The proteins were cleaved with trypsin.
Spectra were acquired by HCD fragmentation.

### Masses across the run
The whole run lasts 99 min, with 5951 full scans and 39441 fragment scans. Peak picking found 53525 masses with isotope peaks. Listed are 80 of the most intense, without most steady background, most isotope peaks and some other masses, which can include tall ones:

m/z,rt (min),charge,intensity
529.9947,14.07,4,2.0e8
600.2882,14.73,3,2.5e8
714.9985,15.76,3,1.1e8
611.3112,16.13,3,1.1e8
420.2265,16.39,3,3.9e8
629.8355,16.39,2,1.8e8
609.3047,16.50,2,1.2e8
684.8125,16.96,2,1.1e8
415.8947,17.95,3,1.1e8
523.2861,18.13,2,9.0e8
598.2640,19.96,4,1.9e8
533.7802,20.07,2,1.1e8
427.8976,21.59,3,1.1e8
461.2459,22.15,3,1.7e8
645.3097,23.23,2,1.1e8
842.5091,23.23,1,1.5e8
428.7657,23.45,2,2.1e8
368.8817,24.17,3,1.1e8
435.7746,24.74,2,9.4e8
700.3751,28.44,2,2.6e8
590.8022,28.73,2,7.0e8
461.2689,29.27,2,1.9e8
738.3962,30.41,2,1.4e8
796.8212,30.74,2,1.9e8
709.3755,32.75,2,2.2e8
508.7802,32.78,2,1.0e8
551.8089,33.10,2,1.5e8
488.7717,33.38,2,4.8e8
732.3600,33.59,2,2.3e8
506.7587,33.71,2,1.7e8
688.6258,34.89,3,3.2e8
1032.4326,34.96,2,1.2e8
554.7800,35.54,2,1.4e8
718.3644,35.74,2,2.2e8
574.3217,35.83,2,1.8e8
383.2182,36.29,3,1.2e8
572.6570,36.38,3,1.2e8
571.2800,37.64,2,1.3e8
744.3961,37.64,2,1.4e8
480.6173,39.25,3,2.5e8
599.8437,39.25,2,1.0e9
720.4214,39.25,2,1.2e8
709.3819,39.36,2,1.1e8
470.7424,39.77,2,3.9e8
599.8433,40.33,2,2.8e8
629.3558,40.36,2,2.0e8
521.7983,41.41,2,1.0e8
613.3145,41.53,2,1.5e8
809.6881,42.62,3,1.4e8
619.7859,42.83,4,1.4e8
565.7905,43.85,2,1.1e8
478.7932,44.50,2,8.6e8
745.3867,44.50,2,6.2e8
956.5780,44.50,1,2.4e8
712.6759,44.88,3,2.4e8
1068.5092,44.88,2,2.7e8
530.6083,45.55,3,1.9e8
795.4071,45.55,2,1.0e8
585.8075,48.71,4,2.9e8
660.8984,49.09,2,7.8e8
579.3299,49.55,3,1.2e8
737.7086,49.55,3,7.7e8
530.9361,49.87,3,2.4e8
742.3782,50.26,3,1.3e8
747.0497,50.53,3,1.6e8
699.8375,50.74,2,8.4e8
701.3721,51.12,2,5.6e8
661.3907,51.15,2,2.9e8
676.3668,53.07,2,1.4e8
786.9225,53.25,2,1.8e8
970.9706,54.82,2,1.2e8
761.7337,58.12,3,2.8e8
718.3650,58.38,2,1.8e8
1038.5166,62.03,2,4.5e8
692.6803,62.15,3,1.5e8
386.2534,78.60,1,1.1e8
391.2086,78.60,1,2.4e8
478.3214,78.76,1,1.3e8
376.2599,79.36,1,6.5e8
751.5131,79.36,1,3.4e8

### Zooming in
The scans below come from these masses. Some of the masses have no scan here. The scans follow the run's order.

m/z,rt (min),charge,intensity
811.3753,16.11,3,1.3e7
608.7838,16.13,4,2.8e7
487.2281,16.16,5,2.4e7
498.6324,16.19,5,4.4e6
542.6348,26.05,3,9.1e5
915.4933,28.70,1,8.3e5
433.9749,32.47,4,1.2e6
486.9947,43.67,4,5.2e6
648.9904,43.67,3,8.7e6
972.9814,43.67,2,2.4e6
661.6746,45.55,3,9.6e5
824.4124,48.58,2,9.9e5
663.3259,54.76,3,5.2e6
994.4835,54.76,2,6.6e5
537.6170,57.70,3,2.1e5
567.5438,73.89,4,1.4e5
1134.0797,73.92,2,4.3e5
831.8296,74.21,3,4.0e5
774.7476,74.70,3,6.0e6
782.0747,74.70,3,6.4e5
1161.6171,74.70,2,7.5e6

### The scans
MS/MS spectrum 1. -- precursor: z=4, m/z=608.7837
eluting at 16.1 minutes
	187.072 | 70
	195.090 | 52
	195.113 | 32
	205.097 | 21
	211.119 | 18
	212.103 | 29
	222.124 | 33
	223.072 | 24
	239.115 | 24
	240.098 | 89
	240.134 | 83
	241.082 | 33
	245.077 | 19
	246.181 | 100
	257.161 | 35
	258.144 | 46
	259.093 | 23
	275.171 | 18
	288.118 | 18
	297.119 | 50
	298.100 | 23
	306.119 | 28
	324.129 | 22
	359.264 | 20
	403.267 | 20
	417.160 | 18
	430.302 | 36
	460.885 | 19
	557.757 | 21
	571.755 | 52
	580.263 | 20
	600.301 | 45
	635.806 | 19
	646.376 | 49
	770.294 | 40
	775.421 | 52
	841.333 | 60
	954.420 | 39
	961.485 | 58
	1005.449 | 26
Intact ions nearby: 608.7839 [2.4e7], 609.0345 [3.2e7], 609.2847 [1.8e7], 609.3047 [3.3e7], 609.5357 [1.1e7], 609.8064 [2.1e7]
Peptide: HGEWRPSYEKQEDEEEKQK, probability 0.90
Assignments: 275.171 = y2 | 403.267 = y3 | 195.090 = b2 | 324.129 = b3 | 571.755 = b9++ | 635.806 = b10++ | 257.161 = y2-H2O | 258.144 = y2-NH3 | 306.119 = b3-H2O
Apparently also in the isolation window: QQGEETDAIVK [z=2] - 246.181 = y2 | 359.264 = y3 | 430.302 = y4 | 646.376 = y6 | 775.421 = y7 | 961.485 = y9

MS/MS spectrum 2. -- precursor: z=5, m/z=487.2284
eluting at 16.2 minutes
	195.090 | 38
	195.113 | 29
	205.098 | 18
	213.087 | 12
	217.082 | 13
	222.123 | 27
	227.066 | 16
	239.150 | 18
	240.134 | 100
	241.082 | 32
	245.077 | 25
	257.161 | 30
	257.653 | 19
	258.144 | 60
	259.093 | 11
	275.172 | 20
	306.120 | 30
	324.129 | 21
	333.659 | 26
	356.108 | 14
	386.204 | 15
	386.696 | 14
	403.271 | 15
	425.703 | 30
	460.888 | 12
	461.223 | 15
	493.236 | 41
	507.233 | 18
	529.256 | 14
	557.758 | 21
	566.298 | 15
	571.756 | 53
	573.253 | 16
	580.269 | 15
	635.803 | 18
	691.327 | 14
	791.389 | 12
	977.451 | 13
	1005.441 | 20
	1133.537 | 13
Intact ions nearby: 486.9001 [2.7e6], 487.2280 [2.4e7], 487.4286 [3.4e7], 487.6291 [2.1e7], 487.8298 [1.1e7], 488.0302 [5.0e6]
Same neutral mass as scan 1, at another charge and at about the same time. Shared peaks include scan 1's b2, b3, b9++, b10++, y2 and y3.
Peptide: HGEWRPSYEKQEDEEEKQK, probability 0.99
Assignments: 275.172 = y2 | 403.271 = y3 | 195.090 = b2 | 324.129 = b3 | 333.659 = b5++ | 425.703 = b7++ | 507.233 = b8++ | 571.756 = b9++ | 635.803 = b10++ | 257.161 = y2-H2O | 258.144 = y2-NH3 | 257.653 = y4-H2O++ | 386.696 = y6-H2O++ | 573.253 = y9-NH3++ | 306.120 = b3-H2O | 217.082 = internal-ED-CO | 227.066 = internal-ED-H2O | 241.082 = internal-EE-H2O | 245.077 = internal-ED | 259.093 = internal-EE | 386.204 = internal-EKQ | 529.256 = internal-GEWR

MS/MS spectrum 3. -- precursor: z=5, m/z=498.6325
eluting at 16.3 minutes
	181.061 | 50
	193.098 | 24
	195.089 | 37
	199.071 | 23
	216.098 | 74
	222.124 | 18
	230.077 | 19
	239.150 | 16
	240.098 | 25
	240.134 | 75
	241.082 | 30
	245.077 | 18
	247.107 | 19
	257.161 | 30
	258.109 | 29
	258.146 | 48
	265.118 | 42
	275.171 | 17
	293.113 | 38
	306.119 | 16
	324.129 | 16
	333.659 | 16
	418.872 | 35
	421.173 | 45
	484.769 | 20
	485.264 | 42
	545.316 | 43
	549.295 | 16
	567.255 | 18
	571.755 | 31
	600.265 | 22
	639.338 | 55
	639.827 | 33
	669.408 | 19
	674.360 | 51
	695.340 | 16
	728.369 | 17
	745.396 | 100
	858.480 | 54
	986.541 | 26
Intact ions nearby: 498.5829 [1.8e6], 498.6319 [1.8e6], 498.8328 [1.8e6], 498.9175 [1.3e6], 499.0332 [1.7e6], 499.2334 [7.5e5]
Peptide: HGEWRPSYEKQEDEEEK(cam)QK, probability 0.15 / HGEWRPSYEK(cam)QEDEEEKQK, probability 0.15
The fragments leave the site open.
Assignments (top candidate): 275.171 = y2 | 195.089 = b2 | 324.129 = b3 | 333.659 = b5++ | 571.755 = b9++ | 257.161 = y2-H2O | 258.146 = y2-NH3 | 306.119 = b3-H2O

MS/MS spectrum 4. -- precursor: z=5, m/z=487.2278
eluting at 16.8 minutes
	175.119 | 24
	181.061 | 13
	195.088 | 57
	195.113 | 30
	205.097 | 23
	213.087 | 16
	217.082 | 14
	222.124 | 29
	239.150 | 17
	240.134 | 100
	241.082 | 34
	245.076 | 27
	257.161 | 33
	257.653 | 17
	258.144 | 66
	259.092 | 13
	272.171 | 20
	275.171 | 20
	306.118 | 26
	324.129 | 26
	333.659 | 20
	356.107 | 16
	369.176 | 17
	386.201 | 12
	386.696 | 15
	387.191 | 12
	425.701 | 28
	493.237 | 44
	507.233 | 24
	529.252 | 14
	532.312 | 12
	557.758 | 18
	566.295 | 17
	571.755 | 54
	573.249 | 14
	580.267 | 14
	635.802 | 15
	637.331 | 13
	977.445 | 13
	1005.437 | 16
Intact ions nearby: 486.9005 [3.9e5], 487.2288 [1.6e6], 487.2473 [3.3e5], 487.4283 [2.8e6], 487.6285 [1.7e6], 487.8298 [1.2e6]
The same precursor as scan 2. The peaks in common include that scan's b2, b3, b5++, b7++, b8++, b9++, b10++ and y2.
Peptide: HGEWRPSYEKQEDEEEKQK, probability 0.99
Assignments: 275.171 = y2 | 532.312 = y4 | 195.088 = b2 | 324.129 = b3 | 333.659 = b5++ | 425.701 = b7++ | 507.233 = b8++ | 571.755 = b9++ | 635.802 = b10++ | 257.161 = y2-H2O | 258.144 = y2-NH3 | 257.653 = y4-H2O++ | 386.696 = y6-H2O++ | 387.191 = y6-NH3++ | 573.249 = y9-NH3++ | 306.118 = b3-H2O | 217.082 = internal-ED-CO | 241.082 = internal-EE-H2O | 245.076 = internal-ED | 259.092 = internal-EE | 386.201 = internal-EKQ | 529.252 = internal-GEWR

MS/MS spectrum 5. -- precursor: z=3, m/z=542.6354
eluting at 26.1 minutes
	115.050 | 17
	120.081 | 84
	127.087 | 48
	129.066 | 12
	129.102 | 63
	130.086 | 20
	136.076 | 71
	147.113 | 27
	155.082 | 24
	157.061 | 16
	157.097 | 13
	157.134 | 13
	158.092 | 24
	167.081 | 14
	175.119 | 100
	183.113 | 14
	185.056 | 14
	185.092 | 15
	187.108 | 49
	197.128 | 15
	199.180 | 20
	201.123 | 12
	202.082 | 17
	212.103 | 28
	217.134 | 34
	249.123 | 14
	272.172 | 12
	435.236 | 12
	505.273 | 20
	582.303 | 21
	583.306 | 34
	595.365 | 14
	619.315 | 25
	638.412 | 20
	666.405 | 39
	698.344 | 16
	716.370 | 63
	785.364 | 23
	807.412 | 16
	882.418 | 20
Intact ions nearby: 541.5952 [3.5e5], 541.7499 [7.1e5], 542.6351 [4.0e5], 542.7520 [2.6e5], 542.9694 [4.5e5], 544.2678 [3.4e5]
Peptide: RPIK(carb)GAPFPNSGVSR, probability 0.35 / (carb)-RPIKGAPFPNSGVSR, probability 0.05
The fragments leave the site open.
Assignments (top candidate): 175.119 = y1 | 505.273 = y5 | 619.315 = y6 | 716.370 = y7 | 595.365 = b5 | 666.405 = b6 | 158.092 = y1-NH3 | 638.412 = a6 | 120.081 = immonium F

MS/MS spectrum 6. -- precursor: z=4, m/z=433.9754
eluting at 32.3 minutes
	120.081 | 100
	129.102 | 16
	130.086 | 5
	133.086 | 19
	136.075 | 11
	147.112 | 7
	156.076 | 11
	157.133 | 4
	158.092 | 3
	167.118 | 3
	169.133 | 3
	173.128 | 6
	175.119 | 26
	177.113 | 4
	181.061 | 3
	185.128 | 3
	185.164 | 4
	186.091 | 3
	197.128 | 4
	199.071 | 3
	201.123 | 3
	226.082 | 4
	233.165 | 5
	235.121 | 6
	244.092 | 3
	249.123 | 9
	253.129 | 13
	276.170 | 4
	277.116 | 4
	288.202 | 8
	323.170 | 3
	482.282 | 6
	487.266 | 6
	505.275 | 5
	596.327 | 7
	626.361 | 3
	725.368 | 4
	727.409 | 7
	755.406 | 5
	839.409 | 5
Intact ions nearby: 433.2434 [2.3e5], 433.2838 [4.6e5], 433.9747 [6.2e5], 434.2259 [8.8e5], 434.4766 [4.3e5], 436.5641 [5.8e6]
Peptide: KFQTLFENENGHIR, probability 0.99
Assignments: 175.119 = y1 | 288.202 = y2 | 482.282 = y4 | 596.327 = y5 | 725.368 = y6 | 839.409 = y7 | 276.170 = b2 | 505.275 = b4 | 158.092 = y1-NH3 | 487.266 = b4-H2O | 226.082 = internal-EN-H2O | 244.092 = internal-EN | 249.123 = internal-FE-CO | 277.116 = internal-FE | 120.081 = immonium F

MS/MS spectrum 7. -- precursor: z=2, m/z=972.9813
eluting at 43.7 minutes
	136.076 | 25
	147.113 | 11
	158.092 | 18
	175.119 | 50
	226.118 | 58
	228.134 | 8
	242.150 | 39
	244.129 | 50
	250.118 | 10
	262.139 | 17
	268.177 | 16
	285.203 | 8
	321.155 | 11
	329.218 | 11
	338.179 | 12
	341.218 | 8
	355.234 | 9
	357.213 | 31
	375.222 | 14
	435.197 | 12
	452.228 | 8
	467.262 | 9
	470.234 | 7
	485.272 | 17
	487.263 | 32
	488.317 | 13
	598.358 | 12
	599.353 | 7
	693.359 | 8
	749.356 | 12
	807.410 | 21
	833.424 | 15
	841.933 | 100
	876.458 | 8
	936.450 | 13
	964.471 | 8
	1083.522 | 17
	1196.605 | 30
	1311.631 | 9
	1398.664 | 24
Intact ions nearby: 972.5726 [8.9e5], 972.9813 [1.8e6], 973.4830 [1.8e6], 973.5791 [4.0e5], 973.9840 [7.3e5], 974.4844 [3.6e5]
Peptide: FDKRSDLFENLQNYR, probability 0.99
Assignments: 175.119 = y1 | 338.179 = y2 | 452.228 = y3 | 807.410 = y6 | 936.450 = y7 | 1083.522 = y8 | 1196.605 = y9 | 1311.631 = y10 | 1398.664 = y11 | 841.933 = y13++ | 749.356 = b6 | 158.092 = y1-NH3 | 321.155 = y2-NH3 | 435.197 = y3-NH3 | 833.424 = y13-NH3++ | 964.471 = precursor-NH3++ | 228.134 = internal-NL | 242.150 = internal-LQ | 244.129 = internal-DK | 285.203 = internal-KR | 470.234 = internal-NLQN | 487.263 = internal-DKRS | 136.076 = immonium Y

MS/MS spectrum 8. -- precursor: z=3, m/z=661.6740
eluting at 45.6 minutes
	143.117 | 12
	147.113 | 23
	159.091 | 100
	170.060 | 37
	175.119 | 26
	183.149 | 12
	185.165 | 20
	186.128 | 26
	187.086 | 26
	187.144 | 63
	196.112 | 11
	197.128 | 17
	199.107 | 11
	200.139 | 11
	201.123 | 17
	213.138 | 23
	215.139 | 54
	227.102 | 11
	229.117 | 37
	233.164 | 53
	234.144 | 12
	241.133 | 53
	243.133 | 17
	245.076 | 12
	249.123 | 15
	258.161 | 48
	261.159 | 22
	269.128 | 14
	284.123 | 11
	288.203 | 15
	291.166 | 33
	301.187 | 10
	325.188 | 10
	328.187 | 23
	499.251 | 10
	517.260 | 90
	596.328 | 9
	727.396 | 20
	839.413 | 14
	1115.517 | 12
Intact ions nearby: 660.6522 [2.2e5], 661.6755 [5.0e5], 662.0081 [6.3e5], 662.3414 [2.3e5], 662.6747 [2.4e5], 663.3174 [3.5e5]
Peptide: WVEILDEEKNPIPEGSK, probability 0.90
Assignments: 147.113 = y1 | 234.144 = y2 | 291.166 = y3 | 517.260 = y5 | 727.396 = y7 | 499.251 = y5-H2O | 258.161 = a2 | 284.123 = internal-PEG | 325.188 = internal-NPI | 159.091 = immonium W

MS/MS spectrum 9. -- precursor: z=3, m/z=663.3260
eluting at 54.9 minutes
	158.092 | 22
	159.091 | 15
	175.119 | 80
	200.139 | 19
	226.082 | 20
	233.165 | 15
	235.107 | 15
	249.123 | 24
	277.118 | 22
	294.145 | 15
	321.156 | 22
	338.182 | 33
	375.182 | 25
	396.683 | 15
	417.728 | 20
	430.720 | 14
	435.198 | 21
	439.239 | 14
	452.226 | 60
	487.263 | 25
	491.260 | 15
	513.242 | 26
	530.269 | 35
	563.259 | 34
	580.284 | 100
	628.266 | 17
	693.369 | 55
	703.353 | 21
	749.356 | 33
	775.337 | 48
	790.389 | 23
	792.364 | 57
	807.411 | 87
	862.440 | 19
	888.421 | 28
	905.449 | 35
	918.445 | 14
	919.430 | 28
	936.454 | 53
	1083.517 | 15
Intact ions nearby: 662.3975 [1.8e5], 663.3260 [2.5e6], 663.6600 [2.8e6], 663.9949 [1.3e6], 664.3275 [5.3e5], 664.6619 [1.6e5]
Relative to scan 7, this peptide measures about 43.01 Da heavier. Recurring here: that scan's y1, y2, y3, y6, y7 and y8. Shifted by that mass: scan 7's b6 to 792.364.
Peptide: FDK(carb)RSDLFENLQNYR, probability 0.85
Assignments: 175.119 = y1 | 338.182 = y2 | 452.226 = y3 | 580.284 = y4 | 693.369 = y5 | 807.411 = y6 | 936.454 = y7 | 1083.517 = y8 | 792.364 = b6 | 396.683 = b6++ | 905.449 = b7 | 158.092 = y1-NH3 | 321.156 = y2-NH3 | 435.198 = y3-NH3 | 563.259 = y4-NH3 | 790.389 = y6-NH3 | 918.445 = y7-H2O | 919.430 = y7-NH3 | 775.337 = b6-NH3 | 888.421 = b7-NH3 | 235.107 = a2 | 249.123 = internal-FE-CO | 277.118 = internal-FE | 530.269 = internal-DK(carb)RS

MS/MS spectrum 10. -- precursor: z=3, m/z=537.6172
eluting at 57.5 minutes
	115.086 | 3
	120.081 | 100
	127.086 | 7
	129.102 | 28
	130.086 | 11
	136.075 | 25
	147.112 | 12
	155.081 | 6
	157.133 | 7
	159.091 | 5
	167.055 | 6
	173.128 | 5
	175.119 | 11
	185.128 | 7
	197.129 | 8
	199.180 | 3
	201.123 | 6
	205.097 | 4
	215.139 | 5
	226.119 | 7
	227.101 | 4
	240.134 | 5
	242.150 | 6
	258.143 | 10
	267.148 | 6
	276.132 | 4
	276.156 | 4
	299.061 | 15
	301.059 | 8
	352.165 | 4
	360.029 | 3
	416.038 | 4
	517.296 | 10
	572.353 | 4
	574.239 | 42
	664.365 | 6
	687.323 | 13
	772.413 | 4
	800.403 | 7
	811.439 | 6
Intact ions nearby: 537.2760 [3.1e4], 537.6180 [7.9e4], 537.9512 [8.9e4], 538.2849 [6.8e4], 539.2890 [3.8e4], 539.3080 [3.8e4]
Peptide: RC(cam)QD(me)LLFFGALEK, probability 0.70 / R(me)C(cam)QDLLFFGALEK, probability 0.20
The fragments leave the site open.
Assignments (top candidate): 147.112 = y1 | 276.156 = y2 | 517.296 = y5 | 664.365 = y6 | 811.439 = y7 | 574.239 = b4 | 687.323 = b5 | 800.403 = b6 | 129.102 = y1-H2O | 130.086 = y1-NH3 | 258.143 = y2-H2O | 772.413 = a6 | 157.133 = internal-AL-CO | 185.128 = internal-AL | 205.097 = internal-FG | 242.150 = internal-GAL | 276.132 = internal-FGA | 352.165 = internal-FFG | 120.081 = immonium F

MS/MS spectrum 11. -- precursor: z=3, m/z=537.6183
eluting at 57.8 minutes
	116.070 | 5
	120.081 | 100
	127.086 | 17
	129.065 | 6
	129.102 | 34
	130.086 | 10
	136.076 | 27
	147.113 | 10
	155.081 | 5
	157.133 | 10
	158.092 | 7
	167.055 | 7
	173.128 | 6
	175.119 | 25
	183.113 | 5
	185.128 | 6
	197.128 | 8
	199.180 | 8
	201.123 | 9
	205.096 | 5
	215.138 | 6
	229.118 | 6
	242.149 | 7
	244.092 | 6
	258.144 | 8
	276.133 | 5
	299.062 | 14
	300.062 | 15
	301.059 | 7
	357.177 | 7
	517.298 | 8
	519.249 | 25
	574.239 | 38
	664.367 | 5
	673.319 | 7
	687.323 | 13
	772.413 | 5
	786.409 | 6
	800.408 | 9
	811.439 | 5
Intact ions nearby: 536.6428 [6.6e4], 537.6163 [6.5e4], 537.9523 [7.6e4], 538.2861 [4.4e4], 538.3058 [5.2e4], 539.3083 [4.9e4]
Peptide: no confident match

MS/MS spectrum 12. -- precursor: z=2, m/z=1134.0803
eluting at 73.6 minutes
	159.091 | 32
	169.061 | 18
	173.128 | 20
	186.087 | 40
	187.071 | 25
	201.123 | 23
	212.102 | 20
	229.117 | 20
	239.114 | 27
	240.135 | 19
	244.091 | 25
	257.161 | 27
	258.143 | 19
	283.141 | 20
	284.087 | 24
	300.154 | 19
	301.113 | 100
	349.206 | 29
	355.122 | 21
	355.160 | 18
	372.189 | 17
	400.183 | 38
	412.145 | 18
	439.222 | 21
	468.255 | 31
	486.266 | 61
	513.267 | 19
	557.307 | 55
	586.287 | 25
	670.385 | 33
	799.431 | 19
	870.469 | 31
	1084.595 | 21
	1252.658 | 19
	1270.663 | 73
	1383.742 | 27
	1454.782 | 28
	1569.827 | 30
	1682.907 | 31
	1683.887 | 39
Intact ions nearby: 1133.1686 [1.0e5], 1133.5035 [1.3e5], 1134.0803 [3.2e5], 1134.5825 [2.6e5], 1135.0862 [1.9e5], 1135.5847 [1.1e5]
Peptide: GQDAGGVLDAIGETIAEIAHTTK, probability 0.99
Assignments: 349.206 = y3 | 486.266 = y4 | 557.307 = y5 | 670.385 = y6 | 799.431 = y7 | 870.469 = y8 | 1084.595 = y10 | 1270.663 = y12 | 1383.742 = y13 | 1454.782 = y14 | 1569.827 = y15 | 1682.907 = y16 | 186.087 = b2 | 301.113 = b3 | 468.255 = y4-H2O | 1252.658 = y12-H2O | 169.061 = b2-NH3 | 284.087 = b3-NH3 | 355.122 = b4-NH3 | 412.145 = b5-NH3 | 187.071 = internal-DA | 201.123 = internal-LD-CO | 229.117 = internal-LD | 239.114 = internal-HT | 244.091 = internal-QD | 300.154 = internal-LDA

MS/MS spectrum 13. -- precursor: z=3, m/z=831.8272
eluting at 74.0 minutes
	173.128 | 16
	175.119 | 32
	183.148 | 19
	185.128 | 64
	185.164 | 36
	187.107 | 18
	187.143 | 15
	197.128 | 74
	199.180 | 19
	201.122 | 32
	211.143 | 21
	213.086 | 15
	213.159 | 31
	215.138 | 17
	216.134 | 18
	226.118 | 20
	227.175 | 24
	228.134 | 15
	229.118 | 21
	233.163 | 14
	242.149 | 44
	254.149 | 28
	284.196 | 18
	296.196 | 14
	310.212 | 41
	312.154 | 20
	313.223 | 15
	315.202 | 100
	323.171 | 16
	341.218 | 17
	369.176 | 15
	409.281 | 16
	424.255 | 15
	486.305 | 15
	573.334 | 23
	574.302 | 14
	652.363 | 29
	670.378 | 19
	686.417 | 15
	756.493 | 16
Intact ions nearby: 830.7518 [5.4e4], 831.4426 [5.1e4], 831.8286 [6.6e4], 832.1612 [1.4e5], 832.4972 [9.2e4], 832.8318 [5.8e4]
Peptide: ALGVETVPVLVGPVSYLLLSK(carb)PAK, probability 0.35
Assignments: 315.202 = y3 | 486.305 = y4 | 573.334 = y5 | 686.417 = y6 | 185.128 = b2 | 242.149 = b3 | 341.218 = b4 | 670.378 = b7 | 201.122 = y2-NH3 | 652.363 = b7-H2O | 313.223 = a4 | 254.149 = internal-VGP | 296.196 = internal-VPV | 310.212 = internal-PVL | 409.281 = internal-VPVL

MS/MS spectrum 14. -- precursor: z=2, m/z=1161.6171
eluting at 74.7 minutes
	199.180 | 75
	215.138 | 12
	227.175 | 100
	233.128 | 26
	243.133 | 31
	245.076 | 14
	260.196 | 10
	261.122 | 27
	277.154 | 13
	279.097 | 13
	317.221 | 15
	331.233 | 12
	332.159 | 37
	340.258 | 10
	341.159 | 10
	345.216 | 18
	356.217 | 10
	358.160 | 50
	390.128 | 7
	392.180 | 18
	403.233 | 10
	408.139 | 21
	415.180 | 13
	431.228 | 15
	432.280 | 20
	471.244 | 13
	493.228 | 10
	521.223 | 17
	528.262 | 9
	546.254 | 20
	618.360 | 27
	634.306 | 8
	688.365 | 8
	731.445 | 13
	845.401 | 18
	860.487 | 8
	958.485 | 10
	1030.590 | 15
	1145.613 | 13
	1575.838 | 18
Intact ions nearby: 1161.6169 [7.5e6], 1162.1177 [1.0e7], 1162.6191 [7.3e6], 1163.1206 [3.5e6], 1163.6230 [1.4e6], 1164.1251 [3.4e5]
Peptide: LLIEDYPYAVDGLEIWTAIK, probability 0.99
Assignments: 260.196 = y2 | 331.233 = y3 | 432.280 = y4 | 618.360 = y5 | 731.445 = y6 | 860.487 = y7 | 1030.590 = y9 | 1145.613 = y10 | 1575.838 = y14 | 227.175 = b2 | 340.258 = b3 | 199.180 = a2 | 215.138 = internal-IE-CO | 233.128 = internal-YP-CO | 243.133 = internal-IE | 245.076 = internal-ED | 261.122 = internal-YP | 279.097 = internal-DY | 332.159 = internal-PYA | 356.217 = internal-LIE | 358.160 = internal-IED | 390.128 = internal-EDY-H2O | 408.139 = internal-EDY | 415.180 = internal-DGLE | 431.228 = internal-PYAV | 471.244 = internal-LIED | 521.223 = internal-IEDY | 546.254 = internal-PYAVD

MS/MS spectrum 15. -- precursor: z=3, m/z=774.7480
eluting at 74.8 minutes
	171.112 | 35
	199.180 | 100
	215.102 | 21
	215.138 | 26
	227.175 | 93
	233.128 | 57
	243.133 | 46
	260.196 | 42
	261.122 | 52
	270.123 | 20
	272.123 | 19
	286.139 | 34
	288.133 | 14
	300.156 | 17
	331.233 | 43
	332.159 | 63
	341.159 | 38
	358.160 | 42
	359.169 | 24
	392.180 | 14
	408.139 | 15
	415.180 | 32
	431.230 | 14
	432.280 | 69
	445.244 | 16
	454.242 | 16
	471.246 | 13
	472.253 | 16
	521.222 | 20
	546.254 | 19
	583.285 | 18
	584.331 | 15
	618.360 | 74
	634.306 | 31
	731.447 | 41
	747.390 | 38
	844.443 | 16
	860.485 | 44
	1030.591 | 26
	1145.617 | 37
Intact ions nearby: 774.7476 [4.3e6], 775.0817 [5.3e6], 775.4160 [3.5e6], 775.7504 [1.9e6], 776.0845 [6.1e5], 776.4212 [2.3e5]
Same neutral mass as scan 14, at another charge and at about the same time. Recurring here: that scan's y2, y3, y4, y5, y6, y7, y9 and y10.
Peptide: LLIEDYPYAVDGLEIWTAIK, probability 0.99
Assignments: 260.196 = y2 | 331.233 = y3 | 432.280 = y4 | 618.360 = y5 | 731.447 = y6 | 860.485 = y7 | 1030.591 = y9 | 1145.617 = y10 | 227.175 = b2 | 584.331 = b5 | 747.390 = b6 | 844.443 = b7 | 199.180 = a2 | 171.112 = internal-AV | 215.102 = internal-VD | 215.138 = internal-IE-CO | 233.128 = internal-YP-CO | 243.133 = internal-IE | 261.122 = internal-YP | 270.123 = internal-WT-H2O | 272.123 = internal-VDG | 286.139 = internal-AVD | 288.133 = internal-WT | 300.156 = internal-GLE | 332.159 = internal-PYA | 341.159 = internal-WTA-H2O | 358.160 = internal-IED | 359.169 = internal-WTA | 408.139 = internal-EDY | 415.180 = internal-DGLE | 431.230 = internal-PYAV | 471.246 = internal-LIED | 472.253 = internal-IWTA | 521.222 = internal-IEDY | 546.254 = internal-PYAVD

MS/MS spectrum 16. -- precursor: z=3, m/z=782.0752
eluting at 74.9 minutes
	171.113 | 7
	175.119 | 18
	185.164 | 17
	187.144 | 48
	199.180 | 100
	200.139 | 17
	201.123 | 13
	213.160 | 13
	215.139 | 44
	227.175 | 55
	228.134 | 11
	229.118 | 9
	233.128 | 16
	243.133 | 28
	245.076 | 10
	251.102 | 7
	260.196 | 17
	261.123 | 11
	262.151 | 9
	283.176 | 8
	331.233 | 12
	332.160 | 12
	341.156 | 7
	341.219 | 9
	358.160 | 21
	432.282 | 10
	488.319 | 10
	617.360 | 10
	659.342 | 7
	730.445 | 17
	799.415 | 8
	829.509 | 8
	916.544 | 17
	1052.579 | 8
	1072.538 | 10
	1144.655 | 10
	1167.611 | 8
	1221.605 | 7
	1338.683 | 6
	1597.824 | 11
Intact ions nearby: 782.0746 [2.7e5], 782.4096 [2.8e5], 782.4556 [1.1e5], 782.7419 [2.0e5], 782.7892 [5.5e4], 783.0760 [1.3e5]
Peptide: LLIEDYPYAVDGLEIWTAIK and a sodium ion in place of a proton (+21.982 Da), position not fixed by the fragments, probability 0.40
Assignments: 260.196 = y2 | 331.233 = y3 | 432.282 = y4 | 1167.611 = y10 | 1597.824 = y14 | 799.415 = y14++ | 227.175 = b2 | 199.180 = a2 | 332.160 = internal-PYA | 358.160 = internal-IED

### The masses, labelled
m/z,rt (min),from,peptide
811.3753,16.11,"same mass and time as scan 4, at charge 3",HGEWRPSYEKQEDEEEKQK
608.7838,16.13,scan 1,HGEWRPSYEKQEDEEEKQK
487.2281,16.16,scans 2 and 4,HGEWRPSYEKQEDEEEKQK
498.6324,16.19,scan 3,HGEWRPSYEKQEDEEEK(cam)QK (only a guess)
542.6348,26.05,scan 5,RPIK(carb)GAPFPNSGVSR (only a guess)
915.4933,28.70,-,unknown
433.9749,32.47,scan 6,KFQTLFENENGHIR
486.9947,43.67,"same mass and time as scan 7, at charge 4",FDKRSDLFENLQNYR
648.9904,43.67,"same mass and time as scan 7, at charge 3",FDKRSDLFENLQNYR
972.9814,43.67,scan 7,FDKRSDLFENLQNYR
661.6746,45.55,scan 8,WVEILDEEKNPIPEGSK
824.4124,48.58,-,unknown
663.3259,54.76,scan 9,FDK(carb)RSDLFENLQNYR
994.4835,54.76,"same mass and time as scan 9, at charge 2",FDK(carb)RSDLFENLQNYR
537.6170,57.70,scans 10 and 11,RC(cam)QD(me)LLFFGALEK (site uncertain)
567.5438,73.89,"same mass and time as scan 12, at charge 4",GQDAGGVLDAIGETIAEIAHTTK
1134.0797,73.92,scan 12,GQDAGGVLDAIGETIAEIAHTTK
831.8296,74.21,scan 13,ALGVETVPVLVGPVSYLLLSK(carb)PAK (only a guess)
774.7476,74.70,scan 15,LLIEDYPYAVDGLEIWTAIK
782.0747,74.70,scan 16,LLIEDYPYAVDGLEIWTAIK with a sodium ion in place of a proton (+21.982 Da) (unlocalised) (only a guess)
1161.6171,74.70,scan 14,LLIEDYPYAVDGLEIWTAIK